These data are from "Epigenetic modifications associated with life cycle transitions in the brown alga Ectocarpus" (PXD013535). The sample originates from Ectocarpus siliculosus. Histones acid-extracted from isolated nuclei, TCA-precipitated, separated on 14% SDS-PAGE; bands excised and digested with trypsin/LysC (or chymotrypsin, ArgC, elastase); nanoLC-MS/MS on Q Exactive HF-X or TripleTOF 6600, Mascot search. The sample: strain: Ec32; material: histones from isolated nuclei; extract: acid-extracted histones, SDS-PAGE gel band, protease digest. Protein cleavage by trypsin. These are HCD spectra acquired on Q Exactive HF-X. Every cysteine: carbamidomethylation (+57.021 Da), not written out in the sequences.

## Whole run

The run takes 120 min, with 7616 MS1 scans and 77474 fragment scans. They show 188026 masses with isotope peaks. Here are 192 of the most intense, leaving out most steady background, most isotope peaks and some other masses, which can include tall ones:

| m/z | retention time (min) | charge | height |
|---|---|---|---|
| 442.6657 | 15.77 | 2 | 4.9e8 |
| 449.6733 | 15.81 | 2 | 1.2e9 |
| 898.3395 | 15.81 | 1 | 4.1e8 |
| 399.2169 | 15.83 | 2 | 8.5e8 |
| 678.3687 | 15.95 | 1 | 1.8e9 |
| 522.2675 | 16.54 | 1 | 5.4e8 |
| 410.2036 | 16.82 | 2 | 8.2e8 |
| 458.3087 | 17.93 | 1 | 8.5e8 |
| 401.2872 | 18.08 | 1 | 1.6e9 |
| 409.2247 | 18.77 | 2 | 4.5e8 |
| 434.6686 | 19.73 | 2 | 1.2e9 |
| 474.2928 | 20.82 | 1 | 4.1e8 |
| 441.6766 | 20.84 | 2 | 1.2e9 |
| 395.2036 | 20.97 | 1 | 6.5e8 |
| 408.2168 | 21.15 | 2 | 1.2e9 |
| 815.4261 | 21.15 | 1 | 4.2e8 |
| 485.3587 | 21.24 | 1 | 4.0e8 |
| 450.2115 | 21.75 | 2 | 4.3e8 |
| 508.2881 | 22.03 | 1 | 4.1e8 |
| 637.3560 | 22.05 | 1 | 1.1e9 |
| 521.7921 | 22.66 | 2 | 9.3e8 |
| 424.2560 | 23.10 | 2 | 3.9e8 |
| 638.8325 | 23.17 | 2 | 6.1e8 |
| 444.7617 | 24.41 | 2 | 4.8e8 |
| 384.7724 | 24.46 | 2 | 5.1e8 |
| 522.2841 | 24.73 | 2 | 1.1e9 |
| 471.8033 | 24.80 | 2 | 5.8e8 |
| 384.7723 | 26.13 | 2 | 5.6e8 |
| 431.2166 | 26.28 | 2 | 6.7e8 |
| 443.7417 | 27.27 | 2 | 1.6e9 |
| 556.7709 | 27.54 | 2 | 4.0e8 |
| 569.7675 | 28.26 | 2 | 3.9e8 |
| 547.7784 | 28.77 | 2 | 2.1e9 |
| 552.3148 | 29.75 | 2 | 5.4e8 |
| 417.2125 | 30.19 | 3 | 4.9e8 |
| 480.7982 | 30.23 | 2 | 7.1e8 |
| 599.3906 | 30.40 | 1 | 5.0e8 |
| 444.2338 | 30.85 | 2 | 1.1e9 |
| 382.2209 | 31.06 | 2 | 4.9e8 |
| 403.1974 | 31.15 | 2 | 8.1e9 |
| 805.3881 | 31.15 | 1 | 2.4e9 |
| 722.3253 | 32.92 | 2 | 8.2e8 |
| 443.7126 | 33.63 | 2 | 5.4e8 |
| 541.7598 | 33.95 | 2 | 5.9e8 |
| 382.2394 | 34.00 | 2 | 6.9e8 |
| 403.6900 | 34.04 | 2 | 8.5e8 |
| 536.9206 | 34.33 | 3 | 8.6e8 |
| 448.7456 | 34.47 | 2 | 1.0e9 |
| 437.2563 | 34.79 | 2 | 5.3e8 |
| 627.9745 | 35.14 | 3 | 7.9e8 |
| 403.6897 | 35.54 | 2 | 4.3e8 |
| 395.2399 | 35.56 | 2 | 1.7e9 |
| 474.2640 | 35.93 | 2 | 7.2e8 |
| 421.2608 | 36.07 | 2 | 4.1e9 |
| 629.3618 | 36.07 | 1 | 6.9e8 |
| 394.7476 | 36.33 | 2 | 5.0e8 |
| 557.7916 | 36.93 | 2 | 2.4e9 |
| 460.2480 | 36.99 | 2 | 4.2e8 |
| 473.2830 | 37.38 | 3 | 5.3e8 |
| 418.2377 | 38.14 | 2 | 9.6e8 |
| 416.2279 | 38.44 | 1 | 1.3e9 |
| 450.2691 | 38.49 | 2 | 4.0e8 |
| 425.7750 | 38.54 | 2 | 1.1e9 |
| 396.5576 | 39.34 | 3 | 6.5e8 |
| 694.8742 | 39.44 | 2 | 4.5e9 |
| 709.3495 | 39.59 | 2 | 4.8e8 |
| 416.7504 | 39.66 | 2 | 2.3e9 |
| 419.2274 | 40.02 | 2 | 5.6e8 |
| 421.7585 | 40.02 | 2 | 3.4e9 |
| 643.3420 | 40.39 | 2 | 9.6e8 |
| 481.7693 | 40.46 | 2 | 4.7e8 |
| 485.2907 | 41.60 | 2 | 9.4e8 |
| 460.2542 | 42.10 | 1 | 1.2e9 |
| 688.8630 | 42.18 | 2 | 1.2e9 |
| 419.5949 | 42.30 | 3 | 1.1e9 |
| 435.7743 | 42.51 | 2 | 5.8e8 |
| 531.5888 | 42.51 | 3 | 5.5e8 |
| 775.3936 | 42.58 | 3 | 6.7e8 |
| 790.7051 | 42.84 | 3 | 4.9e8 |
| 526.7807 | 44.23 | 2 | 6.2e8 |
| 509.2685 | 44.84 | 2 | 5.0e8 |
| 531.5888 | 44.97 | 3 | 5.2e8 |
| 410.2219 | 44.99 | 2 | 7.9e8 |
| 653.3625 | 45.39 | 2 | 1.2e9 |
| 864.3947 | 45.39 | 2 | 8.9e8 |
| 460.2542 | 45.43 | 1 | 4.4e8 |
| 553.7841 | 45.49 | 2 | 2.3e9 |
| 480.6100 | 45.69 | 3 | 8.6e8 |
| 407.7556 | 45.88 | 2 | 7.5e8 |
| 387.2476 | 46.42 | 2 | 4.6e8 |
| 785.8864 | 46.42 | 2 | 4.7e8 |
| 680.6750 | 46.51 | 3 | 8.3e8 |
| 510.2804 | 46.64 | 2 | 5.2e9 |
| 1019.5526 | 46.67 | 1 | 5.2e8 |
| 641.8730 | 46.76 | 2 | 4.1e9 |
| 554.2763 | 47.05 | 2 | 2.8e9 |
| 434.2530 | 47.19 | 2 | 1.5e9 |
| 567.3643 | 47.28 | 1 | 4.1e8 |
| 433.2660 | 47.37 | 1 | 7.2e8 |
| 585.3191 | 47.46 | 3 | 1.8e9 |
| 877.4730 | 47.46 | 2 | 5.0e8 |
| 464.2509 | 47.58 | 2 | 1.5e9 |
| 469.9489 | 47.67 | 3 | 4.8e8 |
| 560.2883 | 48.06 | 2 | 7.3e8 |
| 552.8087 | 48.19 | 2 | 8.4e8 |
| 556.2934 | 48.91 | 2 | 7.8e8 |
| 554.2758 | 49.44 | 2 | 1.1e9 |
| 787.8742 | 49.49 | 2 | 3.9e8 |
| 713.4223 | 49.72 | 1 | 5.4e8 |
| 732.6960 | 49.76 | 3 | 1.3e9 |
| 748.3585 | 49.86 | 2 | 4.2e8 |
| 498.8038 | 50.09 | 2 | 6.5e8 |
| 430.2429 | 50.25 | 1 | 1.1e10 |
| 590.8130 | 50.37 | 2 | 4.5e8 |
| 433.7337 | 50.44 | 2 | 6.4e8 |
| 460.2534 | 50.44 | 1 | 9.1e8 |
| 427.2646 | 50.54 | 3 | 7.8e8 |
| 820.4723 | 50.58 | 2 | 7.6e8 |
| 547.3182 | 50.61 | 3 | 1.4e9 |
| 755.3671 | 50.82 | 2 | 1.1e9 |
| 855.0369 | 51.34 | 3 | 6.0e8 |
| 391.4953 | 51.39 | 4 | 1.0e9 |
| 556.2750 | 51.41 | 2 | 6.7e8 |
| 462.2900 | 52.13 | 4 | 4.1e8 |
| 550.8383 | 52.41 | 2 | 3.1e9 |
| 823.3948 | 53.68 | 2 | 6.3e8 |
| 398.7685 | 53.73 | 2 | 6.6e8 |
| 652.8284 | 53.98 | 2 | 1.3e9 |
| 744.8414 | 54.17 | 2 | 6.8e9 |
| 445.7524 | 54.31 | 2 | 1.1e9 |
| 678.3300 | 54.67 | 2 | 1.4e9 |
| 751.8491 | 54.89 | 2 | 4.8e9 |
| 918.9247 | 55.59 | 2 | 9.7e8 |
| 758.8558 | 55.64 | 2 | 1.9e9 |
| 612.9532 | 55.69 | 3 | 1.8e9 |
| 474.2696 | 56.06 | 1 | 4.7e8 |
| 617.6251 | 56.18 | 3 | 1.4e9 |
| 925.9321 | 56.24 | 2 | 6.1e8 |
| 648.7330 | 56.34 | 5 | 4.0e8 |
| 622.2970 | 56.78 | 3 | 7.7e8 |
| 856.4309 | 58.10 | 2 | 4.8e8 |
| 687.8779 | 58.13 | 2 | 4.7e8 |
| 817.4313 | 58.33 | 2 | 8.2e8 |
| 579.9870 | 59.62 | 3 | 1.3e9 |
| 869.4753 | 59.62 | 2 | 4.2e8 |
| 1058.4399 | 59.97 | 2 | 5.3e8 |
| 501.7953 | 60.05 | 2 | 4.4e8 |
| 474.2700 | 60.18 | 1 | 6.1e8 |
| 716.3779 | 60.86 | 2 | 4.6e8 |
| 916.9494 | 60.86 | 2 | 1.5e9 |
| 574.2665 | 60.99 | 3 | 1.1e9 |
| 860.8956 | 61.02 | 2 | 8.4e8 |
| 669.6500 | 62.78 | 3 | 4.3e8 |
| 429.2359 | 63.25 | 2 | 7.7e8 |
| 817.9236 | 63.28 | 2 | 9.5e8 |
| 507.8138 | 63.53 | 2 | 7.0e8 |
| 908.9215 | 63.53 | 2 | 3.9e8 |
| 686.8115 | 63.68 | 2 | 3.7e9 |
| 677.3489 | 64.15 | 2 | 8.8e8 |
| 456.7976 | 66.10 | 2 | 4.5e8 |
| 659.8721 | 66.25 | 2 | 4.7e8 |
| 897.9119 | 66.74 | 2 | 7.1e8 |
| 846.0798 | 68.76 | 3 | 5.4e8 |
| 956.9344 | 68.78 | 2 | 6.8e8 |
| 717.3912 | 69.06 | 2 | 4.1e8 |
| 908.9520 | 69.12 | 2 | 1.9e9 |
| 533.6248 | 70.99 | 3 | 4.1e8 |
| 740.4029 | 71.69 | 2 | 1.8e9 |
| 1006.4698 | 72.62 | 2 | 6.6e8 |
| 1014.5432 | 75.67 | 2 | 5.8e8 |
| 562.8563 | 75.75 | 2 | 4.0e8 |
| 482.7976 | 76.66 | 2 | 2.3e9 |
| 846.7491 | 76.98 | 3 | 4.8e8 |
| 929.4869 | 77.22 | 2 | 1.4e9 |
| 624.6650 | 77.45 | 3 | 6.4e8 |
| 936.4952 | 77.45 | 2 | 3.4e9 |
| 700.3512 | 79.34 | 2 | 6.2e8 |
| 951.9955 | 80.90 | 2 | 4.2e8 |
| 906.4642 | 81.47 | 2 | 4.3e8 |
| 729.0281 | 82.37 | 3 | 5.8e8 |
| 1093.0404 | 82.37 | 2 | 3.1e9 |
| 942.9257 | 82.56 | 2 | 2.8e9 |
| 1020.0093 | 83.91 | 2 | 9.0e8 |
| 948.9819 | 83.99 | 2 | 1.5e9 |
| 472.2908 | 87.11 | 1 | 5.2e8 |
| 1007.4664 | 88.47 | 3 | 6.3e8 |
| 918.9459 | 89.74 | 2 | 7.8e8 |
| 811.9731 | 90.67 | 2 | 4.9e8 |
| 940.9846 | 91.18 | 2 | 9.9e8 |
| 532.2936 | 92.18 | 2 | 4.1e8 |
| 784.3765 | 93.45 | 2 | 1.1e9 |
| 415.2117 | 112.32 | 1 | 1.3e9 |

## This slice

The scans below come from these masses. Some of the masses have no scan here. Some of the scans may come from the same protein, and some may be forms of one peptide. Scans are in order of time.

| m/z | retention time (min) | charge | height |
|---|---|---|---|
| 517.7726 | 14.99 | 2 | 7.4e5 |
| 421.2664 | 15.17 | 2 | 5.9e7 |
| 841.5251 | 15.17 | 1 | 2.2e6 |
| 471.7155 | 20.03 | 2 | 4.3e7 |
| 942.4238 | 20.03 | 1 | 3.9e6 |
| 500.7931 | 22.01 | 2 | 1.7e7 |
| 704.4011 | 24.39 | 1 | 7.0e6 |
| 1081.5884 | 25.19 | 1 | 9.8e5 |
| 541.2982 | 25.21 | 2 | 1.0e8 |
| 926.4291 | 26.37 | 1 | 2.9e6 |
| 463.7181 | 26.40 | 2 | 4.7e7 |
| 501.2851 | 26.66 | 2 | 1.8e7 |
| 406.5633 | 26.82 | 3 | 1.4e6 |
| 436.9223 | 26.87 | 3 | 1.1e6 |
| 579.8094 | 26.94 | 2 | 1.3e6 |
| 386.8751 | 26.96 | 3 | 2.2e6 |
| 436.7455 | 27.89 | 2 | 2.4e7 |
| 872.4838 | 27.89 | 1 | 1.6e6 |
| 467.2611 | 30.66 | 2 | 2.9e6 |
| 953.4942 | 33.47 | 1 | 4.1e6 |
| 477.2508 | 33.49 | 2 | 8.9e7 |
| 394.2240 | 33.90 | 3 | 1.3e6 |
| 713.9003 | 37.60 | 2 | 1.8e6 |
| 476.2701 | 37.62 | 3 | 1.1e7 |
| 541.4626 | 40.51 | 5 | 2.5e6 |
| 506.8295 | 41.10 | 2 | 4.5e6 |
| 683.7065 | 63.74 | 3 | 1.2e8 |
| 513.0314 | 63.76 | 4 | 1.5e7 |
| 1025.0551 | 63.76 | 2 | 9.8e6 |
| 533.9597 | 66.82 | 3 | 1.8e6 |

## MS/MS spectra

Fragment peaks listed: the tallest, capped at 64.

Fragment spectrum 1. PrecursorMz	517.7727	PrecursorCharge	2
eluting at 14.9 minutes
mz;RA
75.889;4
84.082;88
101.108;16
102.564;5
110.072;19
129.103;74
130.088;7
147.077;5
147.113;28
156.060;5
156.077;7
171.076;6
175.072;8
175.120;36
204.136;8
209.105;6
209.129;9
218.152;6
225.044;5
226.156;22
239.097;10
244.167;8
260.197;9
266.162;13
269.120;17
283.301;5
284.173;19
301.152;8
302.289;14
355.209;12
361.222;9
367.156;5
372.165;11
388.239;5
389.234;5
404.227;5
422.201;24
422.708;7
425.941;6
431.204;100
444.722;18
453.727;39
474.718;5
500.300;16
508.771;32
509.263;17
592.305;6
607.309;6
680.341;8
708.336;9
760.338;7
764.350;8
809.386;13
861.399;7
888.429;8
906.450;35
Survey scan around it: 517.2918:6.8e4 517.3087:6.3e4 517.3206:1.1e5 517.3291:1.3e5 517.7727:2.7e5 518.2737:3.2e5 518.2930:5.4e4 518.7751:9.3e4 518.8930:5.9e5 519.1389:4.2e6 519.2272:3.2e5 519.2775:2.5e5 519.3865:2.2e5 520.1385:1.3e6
Proposed sequence: KPTTHDAHK, probability 0.99
Protein: UDP-glucuronic acid decarboxylase 1 (Esi_0915_0001, D7G8T6)
What each peak is:
ion	m/z
K-NH3 immonium	84.082
y1-H2O	129.103
y8++	453.727
y8	906.450
precursor-H2O++	508.771
y1	147.113
b2	226.156
y2	284.173
H immonium	110.072
b8++	444.722
precursor-NH3++	509.263
a1	101.108
y7	809.386
y2-H2O	266.162
y3	355.209
y6	708.336
b2-NH3	209.129
b8	888.429
b6	680.341
y1-NH3	130.088

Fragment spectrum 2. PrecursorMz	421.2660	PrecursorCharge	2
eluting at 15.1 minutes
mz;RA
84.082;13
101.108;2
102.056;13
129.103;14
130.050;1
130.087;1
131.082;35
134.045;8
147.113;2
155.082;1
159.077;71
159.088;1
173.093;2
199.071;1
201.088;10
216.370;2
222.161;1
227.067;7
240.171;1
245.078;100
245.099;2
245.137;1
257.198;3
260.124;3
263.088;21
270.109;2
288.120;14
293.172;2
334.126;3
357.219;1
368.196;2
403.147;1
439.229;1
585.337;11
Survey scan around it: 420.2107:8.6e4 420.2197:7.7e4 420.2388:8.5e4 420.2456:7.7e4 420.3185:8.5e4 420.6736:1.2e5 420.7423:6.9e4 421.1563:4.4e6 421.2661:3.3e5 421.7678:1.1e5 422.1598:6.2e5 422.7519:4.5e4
Proposed sequence: KKPAAGAAK, probability 0.90
Protein: H15 domain-containing protein (Esi_0004_0149, D8LMF1)
What each peak is:
ion	m/z
y1-H2O	129.103
K-NH3 immonium	84.082
y7	585.337
b2	257.198
a1	101.108
y1	147.113
y7++	293.172
y8++	357.219
b2-NH3	240.171
y1-NH3	130.087

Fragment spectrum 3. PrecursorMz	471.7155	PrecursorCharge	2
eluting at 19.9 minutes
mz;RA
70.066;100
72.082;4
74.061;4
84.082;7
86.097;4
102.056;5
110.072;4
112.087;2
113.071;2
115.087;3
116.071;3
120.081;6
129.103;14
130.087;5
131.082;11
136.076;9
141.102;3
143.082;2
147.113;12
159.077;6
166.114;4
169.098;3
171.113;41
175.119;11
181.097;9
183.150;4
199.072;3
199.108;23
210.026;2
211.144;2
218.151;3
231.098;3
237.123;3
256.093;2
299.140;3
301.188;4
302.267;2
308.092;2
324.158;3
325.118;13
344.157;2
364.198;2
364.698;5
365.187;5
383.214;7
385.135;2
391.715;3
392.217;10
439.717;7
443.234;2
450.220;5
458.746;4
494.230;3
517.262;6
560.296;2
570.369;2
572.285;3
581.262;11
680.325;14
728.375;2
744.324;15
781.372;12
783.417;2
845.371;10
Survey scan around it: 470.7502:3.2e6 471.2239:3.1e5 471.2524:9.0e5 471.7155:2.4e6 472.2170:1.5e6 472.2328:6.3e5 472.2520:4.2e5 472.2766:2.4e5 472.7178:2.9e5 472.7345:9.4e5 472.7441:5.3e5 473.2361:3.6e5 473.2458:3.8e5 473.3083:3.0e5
Proposed sequence: PTYSEM(+15.99)AK, probability 0.99
Protein: H15 domain-containing protein (Esi_0004_0149, D8LMF1)
What each peak is:
ion	m/z
P immonium	70.066
a2	171.113
b2	199.108
y6	744.324
y1-H2O	129.103
y6-CH4SO	680.325
y7-CH4SO	781.372
y1	147.113
y5	581.262
y7	845.371
b2-H2O	181.097
Y immonium	136.076
K-NH3 immonium	84.082
precursor-CH4SO++	439.717
y5-CH4SO	517.262
y3	365.187
E immonium	102.056
y1-NH3	130.087
y3-CH4SO	301.188
T immonium	74.061
y2	218.151
y4	494.230
b3-H2O	344.157

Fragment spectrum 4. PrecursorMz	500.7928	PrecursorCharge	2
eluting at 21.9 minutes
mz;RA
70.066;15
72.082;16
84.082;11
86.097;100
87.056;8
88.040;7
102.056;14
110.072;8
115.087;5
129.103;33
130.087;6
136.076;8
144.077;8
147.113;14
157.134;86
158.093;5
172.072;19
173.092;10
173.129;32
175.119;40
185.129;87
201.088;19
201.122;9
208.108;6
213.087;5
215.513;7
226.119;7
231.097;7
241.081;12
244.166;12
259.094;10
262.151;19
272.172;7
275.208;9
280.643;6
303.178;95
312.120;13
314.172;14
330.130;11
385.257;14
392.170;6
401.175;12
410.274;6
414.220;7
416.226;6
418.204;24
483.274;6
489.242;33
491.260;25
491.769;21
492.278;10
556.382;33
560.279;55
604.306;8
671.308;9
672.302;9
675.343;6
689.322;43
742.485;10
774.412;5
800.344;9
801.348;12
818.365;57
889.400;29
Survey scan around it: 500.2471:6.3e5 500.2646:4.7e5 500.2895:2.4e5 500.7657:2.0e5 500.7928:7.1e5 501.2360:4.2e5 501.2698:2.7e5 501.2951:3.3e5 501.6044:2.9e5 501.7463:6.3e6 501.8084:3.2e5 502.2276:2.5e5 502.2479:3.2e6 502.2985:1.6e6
Proposed sequence: NGSSVPAIKK, probability 0.99
Protein: H15 domain-containing protein (Esi_0004_0149, D8LMF1)
What each peak is:
ion	m/z
L/I immonium	86.097
y5	556.382
y1-H2O	129.103
b2	172.072
V immonium	72.082
P immonium	70.066
y1	147.113
K-NH3 immonium	84.082
y7	742.485
precursor-NH3++	492.278
y2	275.208
a1	87.056
a2	144.077
y1-NH3	130.087
Likely interfering peptide: LAEEAADQR, 2+, precursor 501.75. Ions: y1 175.119, b2 185.129, y2 303.178, b3 314.172, y3 418.204, y4 489.242, y5 560.279, y6 689.322, y7 818.365, y8 889.400

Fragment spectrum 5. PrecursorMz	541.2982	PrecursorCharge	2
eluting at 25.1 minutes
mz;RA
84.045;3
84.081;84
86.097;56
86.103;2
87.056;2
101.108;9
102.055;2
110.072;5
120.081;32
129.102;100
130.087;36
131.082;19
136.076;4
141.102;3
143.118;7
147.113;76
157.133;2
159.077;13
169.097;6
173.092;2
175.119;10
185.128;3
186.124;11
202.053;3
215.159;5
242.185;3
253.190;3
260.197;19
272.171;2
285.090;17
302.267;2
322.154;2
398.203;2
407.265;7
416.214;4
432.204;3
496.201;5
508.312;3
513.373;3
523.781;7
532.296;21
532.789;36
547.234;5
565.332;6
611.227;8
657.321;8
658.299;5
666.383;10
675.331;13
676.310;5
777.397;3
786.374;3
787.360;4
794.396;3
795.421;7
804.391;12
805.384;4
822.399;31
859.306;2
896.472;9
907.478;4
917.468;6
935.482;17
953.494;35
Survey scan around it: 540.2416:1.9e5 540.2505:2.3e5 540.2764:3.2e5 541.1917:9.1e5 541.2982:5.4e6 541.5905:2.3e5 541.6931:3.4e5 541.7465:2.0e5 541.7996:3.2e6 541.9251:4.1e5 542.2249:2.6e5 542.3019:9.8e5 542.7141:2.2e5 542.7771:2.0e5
Proposed sequence: KGTETGTFIK, probability 0.99
Protein: H15 domain-containing protein (Esi_0004_0149, D8LMF1)
What each peak is:
ion	m/z
y1-H2O	129.102
K-NH3 immonium	84.081
y1	147.113
L/I immonium	86.097
y1-NH3	130.087
precursor-NH3++	532.789
y9	953.494
F immonium	120.081
b8	822.399
precursor-H2O++	532.296
y2	260.197
int GT-CO	131.082
b9	935.482
b7	675.331
int GT	159.077
b8-H2O	804.391
b2	186.124
y6	666.383
a1	101.108
y8	896.472
b7-H2O	657.321
y7	795.421
y3	407.265
b9-H2O	917.468
b2-NH3	169.097
y5	565.332
b7-NH3	658.299
b4	416.214
y2-H2O	242.185
y4	508.312
E-H2O immonium	84.045
E immonium	102.055
b4-H2O	398.203

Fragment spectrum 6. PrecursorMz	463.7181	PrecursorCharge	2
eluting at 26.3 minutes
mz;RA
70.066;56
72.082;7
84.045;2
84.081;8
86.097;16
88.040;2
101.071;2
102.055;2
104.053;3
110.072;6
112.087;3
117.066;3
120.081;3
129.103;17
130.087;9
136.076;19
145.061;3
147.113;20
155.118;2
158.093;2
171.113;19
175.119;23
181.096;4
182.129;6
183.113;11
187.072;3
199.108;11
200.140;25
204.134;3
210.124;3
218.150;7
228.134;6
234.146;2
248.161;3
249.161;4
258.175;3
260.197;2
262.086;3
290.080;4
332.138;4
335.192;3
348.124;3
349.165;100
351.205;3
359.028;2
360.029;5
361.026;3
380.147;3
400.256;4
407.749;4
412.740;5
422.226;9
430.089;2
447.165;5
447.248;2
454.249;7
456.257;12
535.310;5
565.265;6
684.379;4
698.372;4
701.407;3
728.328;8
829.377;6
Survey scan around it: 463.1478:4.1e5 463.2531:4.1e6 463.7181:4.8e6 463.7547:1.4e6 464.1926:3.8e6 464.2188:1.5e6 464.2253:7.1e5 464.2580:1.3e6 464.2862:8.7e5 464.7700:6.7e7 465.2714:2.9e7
Against scan 3, the neutral mass is about 15.99 Da lighter. The peaks in common include that scan's b2, y1 and y2. Moved by the same mass: scan 3's y5 to 565.265, y6 to 728.328, y7 to 829.377.
Proposed sequence: PTYSEMAK, probability 0.99
Protein: H15 domain-containing protein (Esi_0004_0149, D8LMF1)
What each peak is:
ion	m/z
P immonium	70.066
y2-H2O	200.140
y1	147.113
a2	171.113
Y immonium	136.076
y1-H2O	129.103
b2	199.108
y1-NH3	130.087
K-NH3 immonium	84.081
y6	728.328
y2	218.150
y7	829.377
y5	565.265
b2-H2O	181.096
M immonium	104.053
int SEM	348.124
int YSE	380.147
E immonium	102.055
E-H2O immonium	84.045
Likely interfering peptide: QVYISSTK, 2+, precursor 463.25. Ions: b2 228.134, y2 248.161, y3 335.192, y4 422.226, y5 535.310, y6 698.372

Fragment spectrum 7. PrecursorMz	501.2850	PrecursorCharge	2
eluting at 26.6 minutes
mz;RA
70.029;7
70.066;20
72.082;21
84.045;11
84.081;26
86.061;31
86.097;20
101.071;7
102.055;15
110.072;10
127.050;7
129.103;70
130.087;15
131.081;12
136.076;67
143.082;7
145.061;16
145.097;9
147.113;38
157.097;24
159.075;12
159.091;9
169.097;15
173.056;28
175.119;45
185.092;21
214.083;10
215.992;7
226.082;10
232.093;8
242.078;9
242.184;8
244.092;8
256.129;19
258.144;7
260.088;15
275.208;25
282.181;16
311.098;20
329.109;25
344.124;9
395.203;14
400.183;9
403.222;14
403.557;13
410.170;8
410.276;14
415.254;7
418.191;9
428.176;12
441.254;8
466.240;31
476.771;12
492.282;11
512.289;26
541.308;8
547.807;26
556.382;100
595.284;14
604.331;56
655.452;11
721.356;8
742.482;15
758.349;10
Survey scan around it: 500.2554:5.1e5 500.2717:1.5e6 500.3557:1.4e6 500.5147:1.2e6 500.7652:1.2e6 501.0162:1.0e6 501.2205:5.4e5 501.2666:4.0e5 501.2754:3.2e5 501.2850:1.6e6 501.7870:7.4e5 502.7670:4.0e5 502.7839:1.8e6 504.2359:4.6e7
Against scan 4, this peptide measures about 0.98 Da heavier. The peaks in common include that scan's y1, y2, y5 and y7. Moved by the same mass: that scan's b2 to 173.056.
Proposed sequence: N(+0.98)GSSVPAIKK, probability 0.98
Protein: H15 domain-containing protein (Esi_0004_0149, D8LMF1)
What each peak is:
ion	m/z
y5	556.382
y1-H2O	129.103
y1	147.113
b2	173.056
K-NH3 immonium	84.081
b4-H2O	329.109
y2	275.208
V immonium	72.082
P immonium	70.066
L/I immonium	86.097
a2	145.061
int PAI	282.181
b3	260.088
y7	742.482
y1-NH3	130.087
int PAIK	410.276
b5-H2O	428.176
precursor-H2O++	492.282
y6	655.452
b3-H2O	242.078
a3	232.093

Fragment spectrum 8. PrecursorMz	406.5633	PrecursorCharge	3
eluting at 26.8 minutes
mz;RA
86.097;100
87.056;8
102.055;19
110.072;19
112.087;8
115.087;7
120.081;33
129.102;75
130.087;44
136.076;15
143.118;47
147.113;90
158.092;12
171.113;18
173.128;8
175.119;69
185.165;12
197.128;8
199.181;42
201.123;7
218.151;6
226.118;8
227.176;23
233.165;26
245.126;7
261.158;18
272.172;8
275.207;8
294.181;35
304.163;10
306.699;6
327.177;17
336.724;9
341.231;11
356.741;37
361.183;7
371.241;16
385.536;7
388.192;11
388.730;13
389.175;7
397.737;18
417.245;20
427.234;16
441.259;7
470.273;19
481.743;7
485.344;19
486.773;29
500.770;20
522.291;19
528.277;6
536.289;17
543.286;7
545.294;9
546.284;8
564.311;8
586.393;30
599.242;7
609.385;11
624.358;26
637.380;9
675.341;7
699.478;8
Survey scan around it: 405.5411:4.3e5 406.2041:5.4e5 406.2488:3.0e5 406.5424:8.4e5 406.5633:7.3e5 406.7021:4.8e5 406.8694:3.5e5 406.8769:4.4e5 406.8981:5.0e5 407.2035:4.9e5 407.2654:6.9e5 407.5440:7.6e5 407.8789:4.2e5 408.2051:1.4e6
Proposed sequence: QRRPDISFAK, probability 0.70; else other, probability 0.30
Protein: UDP-glucuronic acid decarboxylase 1 (Esi_0915_0001, D7G8T6), if the peptide is right
What each peak is:
ion	m/z
L/I immonium	86.097
y1	147.113
y1-H2O	129.102
y1-NH3	130.087
F immonium	120.081
b8++	500.770
b5++	327.177
b9++	536.289
b7++	427.234
R-NH3 immonium	112.087
y2-NH3	201.123
y2	218.151

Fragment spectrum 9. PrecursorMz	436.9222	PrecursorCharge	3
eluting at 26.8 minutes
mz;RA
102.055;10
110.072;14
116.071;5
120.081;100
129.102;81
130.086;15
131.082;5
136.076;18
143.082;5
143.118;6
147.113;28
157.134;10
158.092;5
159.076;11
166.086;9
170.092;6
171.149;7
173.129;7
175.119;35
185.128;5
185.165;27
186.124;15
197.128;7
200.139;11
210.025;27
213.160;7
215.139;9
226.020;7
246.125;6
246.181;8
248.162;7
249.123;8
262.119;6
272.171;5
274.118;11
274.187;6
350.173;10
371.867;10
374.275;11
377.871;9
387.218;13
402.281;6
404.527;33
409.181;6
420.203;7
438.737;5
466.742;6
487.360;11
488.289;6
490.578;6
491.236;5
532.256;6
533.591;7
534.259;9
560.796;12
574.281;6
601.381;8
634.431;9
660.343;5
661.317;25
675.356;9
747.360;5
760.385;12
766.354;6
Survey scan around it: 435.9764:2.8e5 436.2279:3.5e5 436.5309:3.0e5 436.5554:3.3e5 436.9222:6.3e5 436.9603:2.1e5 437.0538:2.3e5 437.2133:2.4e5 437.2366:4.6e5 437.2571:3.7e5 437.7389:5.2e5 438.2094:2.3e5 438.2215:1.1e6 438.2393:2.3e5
Against scan 5, the neutral mass is about 227.16 Da heavier. The peaks in common include that scan's b2 and y1. Shifted by that mass: scan 5's y2 to 487.360 (y4 here), y3 to 634.431 (y5 here).
Proposed sequence: KGTETGTFIKVK, probability 0.99
Protein: H15 domain-containing protein (Esi_0004_0149, D8LMF1)
What each peak is:
ion	m/z
F immonium	120.081
y1-H2O	129.102
y1	147.113
b2	186.124
y1-NH3	130.086
y4	487.360
y3	374.275
E immonium	102.055
y5	634.431
y2	246.181
b6	574.281

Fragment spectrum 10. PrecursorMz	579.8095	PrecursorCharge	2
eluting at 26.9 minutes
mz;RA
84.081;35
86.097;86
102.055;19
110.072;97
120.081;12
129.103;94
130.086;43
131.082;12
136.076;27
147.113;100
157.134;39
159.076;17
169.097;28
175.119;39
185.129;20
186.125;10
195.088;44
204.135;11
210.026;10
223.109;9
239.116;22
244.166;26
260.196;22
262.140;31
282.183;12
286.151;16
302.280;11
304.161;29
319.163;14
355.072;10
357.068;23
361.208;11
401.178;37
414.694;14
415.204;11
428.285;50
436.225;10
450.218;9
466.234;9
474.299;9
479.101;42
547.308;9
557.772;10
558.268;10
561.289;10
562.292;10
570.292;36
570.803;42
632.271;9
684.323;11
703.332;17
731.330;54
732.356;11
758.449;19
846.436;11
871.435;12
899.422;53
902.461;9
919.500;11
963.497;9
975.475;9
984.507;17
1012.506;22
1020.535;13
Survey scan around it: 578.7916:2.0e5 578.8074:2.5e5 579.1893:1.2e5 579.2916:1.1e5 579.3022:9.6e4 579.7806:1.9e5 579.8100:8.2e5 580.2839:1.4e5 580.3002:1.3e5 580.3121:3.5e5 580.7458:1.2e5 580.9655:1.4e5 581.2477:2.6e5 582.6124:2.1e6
Proposed sequence: ERN(+0.98)GSSVPAIK, probability 0.98
Protein: H15 domain-containing protein (Esi_0004_0149, D8LMF1)
What each peak is:
ion	m/z
y1	147.113
y1-H2O	129.103
L/I immonium	86.097
b7	731.330
b9	899.422
y4	428.285
y1-NH3	130.086
precursor-H2O++	570.803
b3	401.178
K-NH3 immonium	84.081
b10	1012.506
y2	260.196
a1	102.055
y8	758.449
a7	703.332
a10	984.507
b2	286.151
b8++	414.694
int PAI	282.183
b9++	450.218
b6	632.271

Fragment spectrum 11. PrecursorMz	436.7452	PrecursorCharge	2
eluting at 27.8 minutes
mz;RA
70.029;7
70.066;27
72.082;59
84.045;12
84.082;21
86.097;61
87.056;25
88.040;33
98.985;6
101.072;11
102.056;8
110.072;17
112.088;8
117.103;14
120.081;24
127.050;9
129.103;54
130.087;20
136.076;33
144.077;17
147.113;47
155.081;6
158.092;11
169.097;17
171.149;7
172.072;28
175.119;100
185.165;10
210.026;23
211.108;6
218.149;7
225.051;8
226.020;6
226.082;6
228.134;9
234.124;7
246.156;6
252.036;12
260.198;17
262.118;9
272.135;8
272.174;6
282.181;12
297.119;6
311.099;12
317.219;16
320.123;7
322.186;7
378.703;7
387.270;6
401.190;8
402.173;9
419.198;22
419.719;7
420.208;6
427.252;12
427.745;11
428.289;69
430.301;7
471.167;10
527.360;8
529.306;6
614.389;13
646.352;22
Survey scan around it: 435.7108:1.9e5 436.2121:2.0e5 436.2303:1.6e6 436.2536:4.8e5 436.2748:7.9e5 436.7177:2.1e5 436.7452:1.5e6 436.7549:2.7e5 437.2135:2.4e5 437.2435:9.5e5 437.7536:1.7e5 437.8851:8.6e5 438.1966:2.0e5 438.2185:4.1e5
Against scan 4, this peptide measures about 128.10 Da lighter. The peaks in common include scan 4's b2 and y1. Shifted by that mass: that scan's y5 to 428.289 (y4 here), y7 to 614.389 (y6 here).
Proposed sequence: NGSSVPAIK, probability 0.99
Protein: H15 domain-containing protein (Esi_0004_0149, D8LMF1)
What each peak is:
ion	m/z
y4	428.289
L/I immonium	86.097
V immonium	72.082
y1-H2O	129.103
y1	147.113
b2	172.072
P immonium	70.066
a1	87.056
K-NH3 immonium	84.082
y1-NH3	130.087
a2	144.077
y2	260.198
y6	614.389
int PAI	282.181
precursor-H2O++	427.745
y5	527.360

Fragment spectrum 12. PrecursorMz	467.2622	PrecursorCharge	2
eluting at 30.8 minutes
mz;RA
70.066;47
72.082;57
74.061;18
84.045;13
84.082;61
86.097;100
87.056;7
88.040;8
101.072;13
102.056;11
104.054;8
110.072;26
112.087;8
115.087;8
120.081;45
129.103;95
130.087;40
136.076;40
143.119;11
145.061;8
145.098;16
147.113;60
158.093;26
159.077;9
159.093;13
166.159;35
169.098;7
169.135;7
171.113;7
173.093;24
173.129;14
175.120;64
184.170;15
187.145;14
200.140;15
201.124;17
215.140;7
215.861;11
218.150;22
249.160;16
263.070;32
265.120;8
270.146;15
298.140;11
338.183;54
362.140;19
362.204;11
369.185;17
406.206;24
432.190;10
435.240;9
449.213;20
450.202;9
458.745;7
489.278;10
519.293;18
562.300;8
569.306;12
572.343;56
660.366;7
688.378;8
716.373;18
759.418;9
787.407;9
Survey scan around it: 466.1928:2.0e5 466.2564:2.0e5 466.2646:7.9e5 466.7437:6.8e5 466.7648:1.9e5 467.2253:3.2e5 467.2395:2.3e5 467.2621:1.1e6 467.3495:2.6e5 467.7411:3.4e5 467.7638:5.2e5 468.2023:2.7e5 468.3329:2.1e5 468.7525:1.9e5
Proposed sequence: RPDISFAK, probability 0.98
Protein: UDP-glucuronic acid decarboxylase 1 (Esi_0915_0001, D7G8T6)
What each peak is:
ion	m/z
L/I immonium	86.097
y1-H2O	129.103
K-NH3 immonium	84.082
y1	147.113
P immonium	70.066
F immonium	120.081
y1-NH3	130.087
y2	218.150
b6	716.373
y2-NH3	201.124
b3	369.185
y2-H2O	200.140
b5	569.306
a7	759.418
b7	787.407
a6	688.378
D immonium	88.040
R-NH3 immonium	112.087
precursor-NH3++	458.745

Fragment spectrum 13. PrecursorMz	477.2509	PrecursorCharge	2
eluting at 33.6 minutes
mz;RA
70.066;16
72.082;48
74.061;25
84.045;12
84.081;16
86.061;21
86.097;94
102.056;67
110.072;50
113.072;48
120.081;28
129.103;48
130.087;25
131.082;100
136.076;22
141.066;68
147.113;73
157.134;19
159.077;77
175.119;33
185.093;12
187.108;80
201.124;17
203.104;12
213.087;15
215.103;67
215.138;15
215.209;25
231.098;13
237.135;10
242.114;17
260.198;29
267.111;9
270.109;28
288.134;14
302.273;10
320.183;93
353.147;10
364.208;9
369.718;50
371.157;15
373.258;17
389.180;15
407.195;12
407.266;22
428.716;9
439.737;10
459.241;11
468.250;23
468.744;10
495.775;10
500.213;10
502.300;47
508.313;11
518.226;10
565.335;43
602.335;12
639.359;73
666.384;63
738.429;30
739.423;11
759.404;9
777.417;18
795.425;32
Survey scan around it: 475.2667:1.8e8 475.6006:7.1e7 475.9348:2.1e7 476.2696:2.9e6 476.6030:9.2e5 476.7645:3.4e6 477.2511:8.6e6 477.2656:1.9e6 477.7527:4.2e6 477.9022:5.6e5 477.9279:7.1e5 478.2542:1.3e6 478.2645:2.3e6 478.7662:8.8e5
Against scan 5, the neutral mass is about 128.09 Da lighter. Shared peaks include scan 5's y1, y2, y3, y4, y5, y6 and y7.
Proposed sequence: GTETGTFIK, probability 0.99
Protein: H15 domain-containing protein (Esi_0004_0149, D8LMF1)
What each peak is:
ion	m/z
a2	131.082
L/I immonium	86.097
b2	159.077
y1	147.113
b2-H2O	141.066
E immonium	102.056
y6	666.384
y1-H2O	129.103
y5	565.335
y7	795.425
y2	260.198
b3-H2O	270.109
F immonium	120.081
y1-NH3	130.087
T immonium	74.061
precursor-H2O++	468.250
y3	407.266
y7-H2O	777.417
K-NH3 immonium	84.081
b4-H2O	371.157
E-H2O immonium	84.045
int TGTF	407.195
y4	508.313
y8-H2O++	439.737
Likely interfering peptide: DVVHEVVR, 2+, precursor 476.76. Ions: y1 175.119, b2 215.103, y3 373.258, y4 502.300, y5 639.359, y6 738.429

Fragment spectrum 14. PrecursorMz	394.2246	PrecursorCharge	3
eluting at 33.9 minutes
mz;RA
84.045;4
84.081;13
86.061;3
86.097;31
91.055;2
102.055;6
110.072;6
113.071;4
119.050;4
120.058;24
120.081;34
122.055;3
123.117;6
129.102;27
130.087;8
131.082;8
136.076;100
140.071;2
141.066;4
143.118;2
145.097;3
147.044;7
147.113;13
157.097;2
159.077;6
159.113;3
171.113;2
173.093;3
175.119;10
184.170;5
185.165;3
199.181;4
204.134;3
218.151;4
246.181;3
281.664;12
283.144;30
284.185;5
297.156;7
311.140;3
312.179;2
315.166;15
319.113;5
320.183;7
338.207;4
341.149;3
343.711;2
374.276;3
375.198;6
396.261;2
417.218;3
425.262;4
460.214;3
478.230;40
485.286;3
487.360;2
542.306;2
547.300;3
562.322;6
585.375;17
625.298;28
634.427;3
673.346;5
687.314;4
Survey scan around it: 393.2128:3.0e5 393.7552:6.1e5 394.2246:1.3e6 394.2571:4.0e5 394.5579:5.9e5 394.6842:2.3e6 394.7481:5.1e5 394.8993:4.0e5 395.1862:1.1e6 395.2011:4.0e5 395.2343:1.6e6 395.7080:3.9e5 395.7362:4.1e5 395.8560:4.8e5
Compared with scan 9, the neutral mass is about 128.09 Da lighter. Shared peaks include that scan's y1, y2, y3, y4 and y5.
Proposed sequence: GTETGTFIKVK, probability 0.99
Protein: H15 domain-containing protein (Esi_0004_0149, D8LMF1)
What each peak is:
ion	m/z
F immonium	120.081
L/I immonium	86.097
y1-H2O	129.102
K-NH3 immonium	84.081
y1	147.113
y1-NH3	130.087
a2	131.082
y10++	562.322
b2	159.077
E immonium	102.055
b2-H2O	141.066
E-H2O immonium	84.045
y3	374.276
y2	246.181
y5	634.427
y4	487.360

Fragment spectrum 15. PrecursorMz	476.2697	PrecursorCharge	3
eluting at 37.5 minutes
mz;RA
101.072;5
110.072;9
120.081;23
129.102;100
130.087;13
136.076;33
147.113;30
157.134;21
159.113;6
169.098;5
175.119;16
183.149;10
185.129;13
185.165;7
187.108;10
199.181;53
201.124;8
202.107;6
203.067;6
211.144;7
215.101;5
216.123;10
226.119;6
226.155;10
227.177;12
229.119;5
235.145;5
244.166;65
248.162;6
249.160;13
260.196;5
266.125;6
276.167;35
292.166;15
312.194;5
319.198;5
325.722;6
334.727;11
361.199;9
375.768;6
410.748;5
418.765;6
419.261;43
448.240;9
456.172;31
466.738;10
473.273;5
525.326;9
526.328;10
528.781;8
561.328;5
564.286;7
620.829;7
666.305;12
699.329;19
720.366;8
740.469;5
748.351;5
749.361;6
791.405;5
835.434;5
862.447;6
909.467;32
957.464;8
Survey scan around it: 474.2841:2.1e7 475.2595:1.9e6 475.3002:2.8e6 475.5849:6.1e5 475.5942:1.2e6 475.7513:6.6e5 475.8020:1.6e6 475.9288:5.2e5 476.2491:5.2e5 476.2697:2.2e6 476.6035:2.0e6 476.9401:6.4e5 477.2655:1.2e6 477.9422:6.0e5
Proposed sequence: IIYKPLPQDDPK, probability 0.90
Protein: UDP-glucuronic acid decarboxylase 1 (Esi_0915_0001, D7G8T6)
What each peak is:
ion	m/z
y1-H2O	129.102
y2	244.166
a2	199.181
Y immonium	136.076
y8	909.467
int PQDD	456.172
y1	147.113
y6	699.329
y1-NH3	130.087
b2	227.177
int PLPQDD	666.305
y2-H2O	226.155
Q immonium	101.072

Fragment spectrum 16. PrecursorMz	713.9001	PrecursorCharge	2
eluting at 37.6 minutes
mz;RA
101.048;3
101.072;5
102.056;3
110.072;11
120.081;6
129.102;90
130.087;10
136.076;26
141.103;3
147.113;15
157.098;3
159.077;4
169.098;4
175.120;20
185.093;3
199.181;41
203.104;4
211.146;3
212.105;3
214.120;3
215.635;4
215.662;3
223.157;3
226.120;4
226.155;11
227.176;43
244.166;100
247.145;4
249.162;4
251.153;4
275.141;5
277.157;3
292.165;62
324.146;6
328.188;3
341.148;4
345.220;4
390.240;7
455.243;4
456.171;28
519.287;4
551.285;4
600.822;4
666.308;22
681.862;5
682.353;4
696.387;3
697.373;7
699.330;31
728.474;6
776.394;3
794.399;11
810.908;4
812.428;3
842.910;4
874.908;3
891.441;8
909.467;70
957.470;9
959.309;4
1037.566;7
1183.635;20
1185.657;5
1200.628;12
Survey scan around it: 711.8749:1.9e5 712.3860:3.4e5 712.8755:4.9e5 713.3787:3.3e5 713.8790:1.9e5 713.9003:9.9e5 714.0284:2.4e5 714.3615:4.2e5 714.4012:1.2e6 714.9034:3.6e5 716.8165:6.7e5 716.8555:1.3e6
Same neutral mass as scan 15, in a different charge state and at about the same time. Shared peaks include scan 15's b2, y1, y2, y6 and y8.
Proposed sequence: IIYKPLPQDDPK, probability 0.99
Protein: UDP-glucuronic acid decarboxylase 1 (Esi_0915_0001, D7G8T6)
What each peak is:
ion	m/z
y2	244.166
y1-H2O	129.102
y8	909.467
int YK	292.165
b2	227.176
a2	199.181
y6	699.330
int PQDD	456.171
Y immonium	136.076
int PLPQDD	666.308
b10	1183.635
y1	147.113
y10	1200.628
y2-H2O	226.155
y7-H2O	794.399
y1-NH3	130.087
y9	1037.566
b3	390.240
b6	728.474
Q immonium	101.072
y10++	600.822
int PLPQD	551.285
y9++	519.287
int IY-CO	249.162
int PQ	226.120
y8++	455.243
int PQD	341.148
y7	812.428
int PL	211.146
int IY	277.157

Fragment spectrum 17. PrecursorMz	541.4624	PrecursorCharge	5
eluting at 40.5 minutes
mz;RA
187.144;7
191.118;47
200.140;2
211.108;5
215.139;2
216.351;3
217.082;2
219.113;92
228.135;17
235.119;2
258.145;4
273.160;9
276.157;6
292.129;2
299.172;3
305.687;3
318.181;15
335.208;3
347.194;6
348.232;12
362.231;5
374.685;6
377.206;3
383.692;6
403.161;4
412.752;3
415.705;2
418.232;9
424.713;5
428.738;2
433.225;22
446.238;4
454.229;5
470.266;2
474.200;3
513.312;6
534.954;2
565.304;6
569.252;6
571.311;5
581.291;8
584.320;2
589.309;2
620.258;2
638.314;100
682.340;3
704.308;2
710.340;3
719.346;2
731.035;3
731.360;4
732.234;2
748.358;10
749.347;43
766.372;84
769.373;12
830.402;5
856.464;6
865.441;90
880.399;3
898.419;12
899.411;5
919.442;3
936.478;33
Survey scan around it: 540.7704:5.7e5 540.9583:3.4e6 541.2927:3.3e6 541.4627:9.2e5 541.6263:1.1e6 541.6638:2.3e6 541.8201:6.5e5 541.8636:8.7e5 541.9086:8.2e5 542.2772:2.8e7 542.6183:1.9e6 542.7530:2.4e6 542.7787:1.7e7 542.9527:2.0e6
Proposed sequence: unidentified
Some peaks fit a peptide that may have been co-isolated: FAVQGYAAEK, 2+, precursor 542.28. Ions: b2 219.113, y2 276.157, b3 318.181, y3 347.194, y4 418.232, b4 446.238, y5 581.291, y6 638.314, y7 766.372, y8 865.441, y9 936.478

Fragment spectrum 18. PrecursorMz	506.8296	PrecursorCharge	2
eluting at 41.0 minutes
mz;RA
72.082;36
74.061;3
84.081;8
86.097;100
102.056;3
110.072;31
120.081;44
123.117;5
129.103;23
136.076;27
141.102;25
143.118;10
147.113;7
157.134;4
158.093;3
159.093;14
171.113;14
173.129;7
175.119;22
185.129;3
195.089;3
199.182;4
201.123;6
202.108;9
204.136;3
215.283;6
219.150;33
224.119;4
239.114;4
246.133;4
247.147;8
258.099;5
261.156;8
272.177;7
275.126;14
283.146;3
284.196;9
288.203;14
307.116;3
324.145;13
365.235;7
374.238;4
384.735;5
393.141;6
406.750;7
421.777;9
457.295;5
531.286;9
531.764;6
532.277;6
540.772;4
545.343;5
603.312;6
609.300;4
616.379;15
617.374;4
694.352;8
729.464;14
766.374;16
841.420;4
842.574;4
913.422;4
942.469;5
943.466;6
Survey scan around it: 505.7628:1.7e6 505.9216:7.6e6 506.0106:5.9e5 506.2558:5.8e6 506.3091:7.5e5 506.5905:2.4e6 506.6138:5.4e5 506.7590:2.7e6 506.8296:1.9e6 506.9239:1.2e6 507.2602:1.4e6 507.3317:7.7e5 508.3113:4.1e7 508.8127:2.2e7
Proposed sequence: VAILALKER, probability 0.99
Protein: H15 domain-containing protein (Esi_0004_0149, D8LMF1)
What each peak is:
ion	m/z
L/I immonium	86.097
V immonium	72.082
y1	175.119
y5	616.379
b2	171.113
y6	729.464
a2	143.118
b3	284.196
y7++	421.777
K-NH3 immonium	84.081
y6++	365.235
y8++	457.295
y4	545.343
E immonium	102.056
y1-NH3	158.093

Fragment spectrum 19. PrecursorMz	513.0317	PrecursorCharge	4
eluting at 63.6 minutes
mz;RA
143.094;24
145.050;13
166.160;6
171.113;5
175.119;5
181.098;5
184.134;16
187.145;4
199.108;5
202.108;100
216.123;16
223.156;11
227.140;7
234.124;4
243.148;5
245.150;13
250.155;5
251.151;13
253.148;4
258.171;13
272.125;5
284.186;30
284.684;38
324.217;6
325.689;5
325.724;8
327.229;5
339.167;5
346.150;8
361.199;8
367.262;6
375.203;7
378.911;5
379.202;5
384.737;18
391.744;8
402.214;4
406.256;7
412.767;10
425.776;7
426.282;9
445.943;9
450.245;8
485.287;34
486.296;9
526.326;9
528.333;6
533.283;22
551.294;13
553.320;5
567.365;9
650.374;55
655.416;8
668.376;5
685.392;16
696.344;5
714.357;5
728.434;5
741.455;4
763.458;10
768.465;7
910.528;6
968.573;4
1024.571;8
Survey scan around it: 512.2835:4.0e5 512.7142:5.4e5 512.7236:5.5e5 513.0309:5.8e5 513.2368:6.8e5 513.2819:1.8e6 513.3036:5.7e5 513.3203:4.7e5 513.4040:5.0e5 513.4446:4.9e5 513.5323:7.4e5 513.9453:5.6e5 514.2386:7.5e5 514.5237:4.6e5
Proposed sequence: HIQATYPTLNFLPHQLR, probability 0.99
Protein: H15 domain-containing protein (Esi_0004_0149, D8LMF1)
What each peak is:
ion	m/z
y5	650.374
b5-H2O	533.283
b5	551.294
b2	251.151
a2	223.156
y6	763.458
b3-H2O	361.199
b4	450.245
y8	1024.571
int LNF	375.203
y7	910.528
y11++	668.376
y5++	325.689
y4	553.320
y1	175.119
b6-H2O	696.344
b6	714.357

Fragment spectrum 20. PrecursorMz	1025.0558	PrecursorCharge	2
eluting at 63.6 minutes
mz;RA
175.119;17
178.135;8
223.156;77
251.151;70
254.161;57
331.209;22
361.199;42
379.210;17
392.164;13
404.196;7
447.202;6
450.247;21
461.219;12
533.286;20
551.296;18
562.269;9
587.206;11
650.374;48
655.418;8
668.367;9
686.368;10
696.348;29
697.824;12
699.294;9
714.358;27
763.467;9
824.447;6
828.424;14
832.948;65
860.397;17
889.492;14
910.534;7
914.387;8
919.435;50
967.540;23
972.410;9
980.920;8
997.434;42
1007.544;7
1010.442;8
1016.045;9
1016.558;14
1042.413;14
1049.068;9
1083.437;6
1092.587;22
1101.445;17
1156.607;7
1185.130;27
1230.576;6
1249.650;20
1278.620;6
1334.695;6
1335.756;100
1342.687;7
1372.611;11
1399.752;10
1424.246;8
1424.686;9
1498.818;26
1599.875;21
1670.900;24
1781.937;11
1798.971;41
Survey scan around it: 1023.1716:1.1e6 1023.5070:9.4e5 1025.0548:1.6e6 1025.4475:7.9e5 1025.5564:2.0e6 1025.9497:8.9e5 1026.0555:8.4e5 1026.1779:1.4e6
The same neutral mass as scan 19, in a different charge state and at about the same time. Shared peaks include scan 19's b2, b4, b5, b6, y1, y5, y6 and y7.
Proposed sequence: HIQATYPTLNFLPHQLR, probability 0.99
Protein: H15 domain-containing protein (Esi_0004_0149, D8LMF1)
What each peak is:
ion	m/z
y11	1335.756
a2	223.156
b2	251.151
y5	650.374
b3-H2O	361.199
y15	1798.971
b6-H2O	696.348
b6	714.358
y12	1498.818
y14	1670.900
b4	450.247
y13	1599.875
b5-H2O	533.286
b5	551.296
b3	379.210
y1	175.119
y15-NH3	1781.937
a6	686.368
b12	1399.752
precursor-H2O++	1016.045
y6	763.467
b9-H2O	1007.544
y7	910.534

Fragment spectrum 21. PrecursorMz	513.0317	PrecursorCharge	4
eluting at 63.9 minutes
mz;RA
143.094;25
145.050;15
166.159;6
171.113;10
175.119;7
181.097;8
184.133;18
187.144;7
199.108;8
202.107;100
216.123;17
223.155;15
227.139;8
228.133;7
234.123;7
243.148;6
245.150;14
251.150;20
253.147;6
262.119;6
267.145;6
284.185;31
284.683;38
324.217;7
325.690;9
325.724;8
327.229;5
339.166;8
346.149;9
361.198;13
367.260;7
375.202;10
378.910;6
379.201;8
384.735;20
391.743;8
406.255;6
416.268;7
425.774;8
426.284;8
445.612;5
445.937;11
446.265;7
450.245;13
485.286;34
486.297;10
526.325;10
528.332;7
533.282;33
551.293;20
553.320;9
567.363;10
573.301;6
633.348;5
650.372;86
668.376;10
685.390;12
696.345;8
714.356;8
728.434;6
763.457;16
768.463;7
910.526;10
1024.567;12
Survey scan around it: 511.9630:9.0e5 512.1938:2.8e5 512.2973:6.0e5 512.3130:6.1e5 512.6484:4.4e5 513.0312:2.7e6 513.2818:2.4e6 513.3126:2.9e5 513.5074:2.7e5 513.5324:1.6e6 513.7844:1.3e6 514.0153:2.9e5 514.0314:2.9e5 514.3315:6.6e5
Same precursor as scan 19 and at about the same time. Recurring here: scan 19's y1, y4, y5, y5++, y6, y7, y8 and y11++.
Proposed sequence: HIQATYPTLNFLPHQLR, probability 0.99
Protein: H15 domain-containing protein (Esi_0004_0149, D8LMF1)
What each peak is:
ion	m/z
y5	650.372
b5-H2O	533.282
b2	251.150
b5	551.293
y6	763.457
a2	223.155
b3-H2O	361.198
b4	450.245
y8	1024.567
y7	910.526
y11++	668.376
int LNF	375.202
y4	553.320
y5++	325.690
b6	714.356
b6-H2O	696.345
y1	175.119
b5-H2O++	267.145
int PTLNF	573.301
y5-NH3	633.348

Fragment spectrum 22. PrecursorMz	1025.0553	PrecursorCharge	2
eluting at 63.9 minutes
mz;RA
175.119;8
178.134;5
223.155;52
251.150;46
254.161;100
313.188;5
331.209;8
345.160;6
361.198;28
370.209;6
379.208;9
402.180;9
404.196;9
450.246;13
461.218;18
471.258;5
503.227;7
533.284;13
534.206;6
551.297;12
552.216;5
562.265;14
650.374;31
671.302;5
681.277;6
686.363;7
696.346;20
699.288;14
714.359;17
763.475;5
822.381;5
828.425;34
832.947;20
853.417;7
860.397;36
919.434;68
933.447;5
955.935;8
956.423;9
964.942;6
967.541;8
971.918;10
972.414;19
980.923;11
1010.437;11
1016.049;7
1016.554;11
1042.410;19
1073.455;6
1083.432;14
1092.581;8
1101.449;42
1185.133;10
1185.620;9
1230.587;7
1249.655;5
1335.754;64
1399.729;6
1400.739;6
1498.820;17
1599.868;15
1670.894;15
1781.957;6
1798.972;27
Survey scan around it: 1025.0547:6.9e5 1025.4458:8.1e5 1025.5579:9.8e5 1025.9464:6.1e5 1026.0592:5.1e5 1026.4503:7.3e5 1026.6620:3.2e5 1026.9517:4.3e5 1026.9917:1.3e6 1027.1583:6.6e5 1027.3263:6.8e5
The same precursor as scan 20 and at about the same time. Recurring here: that scan's b12, y1, y5, y11, y12, y13, y14 and y15.
Proposed sequence: HIQATYPTLNFLPHQLR, probability 0.90
Protein: H15 domain-containing protein (Esi_0004_0149, D8LMF1)
What each peak is:
ion	m/z
y11	1335.754
a2	223.155
b2	251.150
y5	650.374
b3-H2O	361.198
y15	1798.972
b6-H2O	696.346
b6	714.359
y12	1498.820
y13	1599.868
y14	1670.894
b5-H2O	533.284
b4	450.246
b5	551.297
precursor-NH3++	1016.554
b3	379.208
y1	175.119
a6	686.363
precursor-H2O++	1016.049
b12 isotope	1400.739
b12	1399.729
int IQA	313.188

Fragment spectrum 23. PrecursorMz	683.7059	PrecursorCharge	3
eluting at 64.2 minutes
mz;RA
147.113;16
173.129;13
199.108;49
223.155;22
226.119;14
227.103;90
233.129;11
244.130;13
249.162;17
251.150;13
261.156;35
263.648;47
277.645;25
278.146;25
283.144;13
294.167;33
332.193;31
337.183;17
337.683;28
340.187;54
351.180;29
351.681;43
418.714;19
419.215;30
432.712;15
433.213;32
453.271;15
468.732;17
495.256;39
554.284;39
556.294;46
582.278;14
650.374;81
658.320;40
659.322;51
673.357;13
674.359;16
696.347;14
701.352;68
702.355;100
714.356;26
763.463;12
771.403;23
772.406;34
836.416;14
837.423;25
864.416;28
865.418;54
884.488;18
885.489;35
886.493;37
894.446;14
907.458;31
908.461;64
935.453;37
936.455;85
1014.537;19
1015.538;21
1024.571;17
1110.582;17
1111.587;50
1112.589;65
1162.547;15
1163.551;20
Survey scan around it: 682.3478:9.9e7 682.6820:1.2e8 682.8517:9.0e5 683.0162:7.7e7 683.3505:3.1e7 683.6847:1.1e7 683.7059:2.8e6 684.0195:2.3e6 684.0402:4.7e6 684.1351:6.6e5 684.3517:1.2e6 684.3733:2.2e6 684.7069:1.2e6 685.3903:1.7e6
The same neutral mass as scan 22, at another charge and at about the same time. The peaks in common include that scan's b2, b6 and y5.
Proposed sequence: HIQATYPTLNFLPHQLR, probability 0.90
Protein: H15 domain-containing protein (Esi_0004_0149, D8LMF1)
What each peak is:
ion	m/z
y5	650.374
b6	714.356
a2	223.155
y8	1024.571
b8-H2O	894.446
b6-H2O	696.347
b2	251.150
y6	763.463
Likely interfering peptide: RHPYFYAPELLYYANK, 3+, precursor 682.35. Ions: y1 147.113, y2 261.156, b2 294.167, y3 332.193, y4 495.256, b4 554.284, y5 658.320, b5 701.352, y6 771.403, b6 864.416, y7 884.488, b7 935.453, y9 1110.582

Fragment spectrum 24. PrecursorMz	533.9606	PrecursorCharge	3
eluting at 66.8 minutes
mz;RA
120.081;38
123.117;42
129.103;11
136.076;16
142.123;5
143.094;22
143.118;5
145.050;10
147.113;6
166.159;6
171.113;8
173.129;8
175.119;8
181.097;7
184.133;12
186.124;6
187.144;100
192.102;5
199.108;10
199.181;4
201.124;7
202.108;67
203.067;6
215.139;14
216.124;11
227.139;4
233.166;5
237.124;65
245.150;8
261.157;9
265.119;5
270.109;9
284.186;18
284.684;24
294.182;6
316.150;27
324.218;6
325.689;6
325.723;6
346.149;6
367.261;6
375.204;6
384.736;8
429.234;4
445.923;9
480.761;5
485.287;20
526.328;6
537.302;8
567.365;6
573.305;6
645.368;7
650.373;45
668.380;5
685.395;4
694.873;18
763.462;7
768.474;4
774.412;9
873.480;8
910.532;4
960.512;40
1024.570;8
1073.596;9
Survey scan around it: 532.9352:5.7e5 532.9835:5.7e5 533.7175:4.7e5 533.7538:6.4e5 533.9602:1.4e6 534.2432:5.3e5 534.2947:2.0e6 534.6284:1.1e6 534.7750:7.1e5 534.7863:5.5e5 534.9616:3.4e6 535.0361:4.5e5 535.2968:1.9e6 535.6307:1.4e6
Relative to scan 23, the neutral mass is about 449.24 Da lighter. Shared peaks include scan 23's y5, y6 and y8. Shifted by that mass: scan 23's b6 to 265.119 (b2 here).
Proposed sequence: TYPTLNFLPHQLR, probability 0.80; else other, probability 0.20
Protein: H15 domain-containing protein (Esi_0004_0149, D8LMF1), if the peptide is right
What each peak is:
ion	m/z
a2	237.124
y5	650.373
F immonium	120.081
Y immonium	136.076
y11+++	445.923
y8	1024.570
y1	175.119
y6	763.462
y5++	325.689
int LNF	375.204
int PTLNF	573.305
b2	265.119
y11++	668.380
y7	910.532

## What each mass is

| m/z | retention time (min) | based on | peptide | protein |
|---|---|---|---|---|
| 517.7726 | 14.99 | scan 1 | KPTTHDAHK | UDP-glucuronic acid decarboxylase 1 (D7G8T6) |
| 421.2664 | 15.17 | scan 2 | KKPAAGAAK | H15 domain-containing protein (D8LMF1) |
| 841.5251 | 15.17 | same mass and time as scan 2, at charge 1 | KKPAAGAAK | H15 domain-containing protein (D8LMF1) |
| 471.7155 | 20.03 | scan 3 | PTYSEM(+15.99)AK | H15 domain-containing protein (D8LMF1) |
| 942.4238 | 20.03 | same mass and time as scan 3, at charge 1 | PTYSEM(+15.99)AK | H15 domain-containing protein (D8LMF1) |
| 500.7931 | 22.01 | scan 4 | NGSSVPAIKK | H15 domain-containing protein (D8LMF1) |
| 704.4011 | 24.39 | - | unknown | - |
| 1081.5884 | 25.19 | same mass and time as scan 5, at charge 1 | KGTETGTFIK | H15 domain-containing protein (D8LMF1) |
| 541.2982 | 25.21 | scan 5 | KGTETGTFIK | H15 domain-containing protein (D8LMF1) |
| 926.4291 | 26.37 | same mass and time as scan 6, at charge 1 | PTYSEMAK | H15 domain-containing protein (D8LMF1) |
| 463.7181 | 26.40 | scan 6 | PTYSEMAK | H15 domain-containing protein (D8LMF1) |
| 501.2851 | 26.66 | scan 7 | N(+0.98)GSSVPAIKK | H15 domain-containing protein (D8LMF1) |
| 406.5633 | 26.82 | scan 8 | QRRPDISFAK (uncertain) | UDP-glucuronic acid decarboxylase 1 (D7G8T6), if the peptide is right |
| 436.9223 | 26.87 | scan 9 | KGTETGTFIKVK | H15 domain-containing protein (D8LMF1) |
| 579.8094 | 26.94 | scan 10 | ERN(+0.98)GSSVPAIK | H15 domain-containing protein (D8LMF1) |
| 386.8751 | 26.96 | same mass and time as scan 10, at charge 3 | ERN(+0.98)GSSVPAIK | H15 domain-containing protein (D8LMF1) |
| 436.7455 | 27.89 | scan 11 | NGSSVPAIK | H15 domain-containing protein (D8LMF1) |
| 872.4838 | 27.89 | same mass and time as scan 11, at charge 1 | NGSSVPAIK | H15 domain-containing protein (D8LMF1) |
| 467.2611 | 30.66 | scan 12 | RPDISFAK | UDP-glucuronic acid decarboxylase 1 (D7G8T6) |
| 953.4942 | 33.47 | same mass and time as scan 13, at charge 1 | GTETGTFIK | H15 domain-containing protein (D8LMF1) |
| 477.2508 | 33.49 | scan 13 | GTETGTFIK | H15 domain-containing protein (D8LMF1) |
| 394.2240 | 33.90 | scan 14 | GTETGTFIKVK | H15 domain-containing protein (D8LMF1) |
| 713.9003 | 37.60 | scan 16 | IIYKPLPQDDPK | UDP-glucuronic acid decarboxylase 1 (D7G8T6) |
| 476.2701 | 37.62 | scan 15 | IIYKPLPQDDPK | UDP-glucuronic acid decarboxylase 1 (D7G8T6) |
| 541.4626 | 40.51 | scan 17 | unknown | - |
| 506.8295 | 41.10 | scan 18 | VAILALKER | H15 domain-containing protein (D8LMF1) |
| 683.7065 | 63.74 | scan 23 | HIQATYPTLNFLPHQLR | H15 domain-containing protein (D8LMF1) |
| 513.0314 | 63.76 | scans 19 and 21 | HIQATYPTLNFLPHQLR | H15 domain-containing protein (D8LMF1) |
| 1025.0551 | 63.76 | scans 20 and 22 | HIQATYPTLNFLPHQLR | H15 domain-containing protein (D8LMF1) |
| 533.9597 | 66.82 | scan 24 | TYPTLNFLPHQLR (uncertain) | H15 domain-containing protein (D8LMF1), if the peptide is right |

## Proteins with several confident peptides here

- Scans 1, 12, 15 and 16: 3 peptides of UDP-glucuronic acid decarboxylase 1 (Esi_0915_0001, D7G8T6). These scans cover residues 189-200, 203-210 and 242-250 of its 275 residues. Scan 8 may belong here too.
- Scans 2, 3, 4, 5, 6, 7, 9, 10, 11, 13, 14, 18, 19, 20, 21, 22 and 23: 11 peptides of H15 domain-containing protein (Esi_0004_0149, D8LMF1). These scans cover residues 2-45, 50-61 and 119-127 of its 154 residues. Scan 24 may belong here too.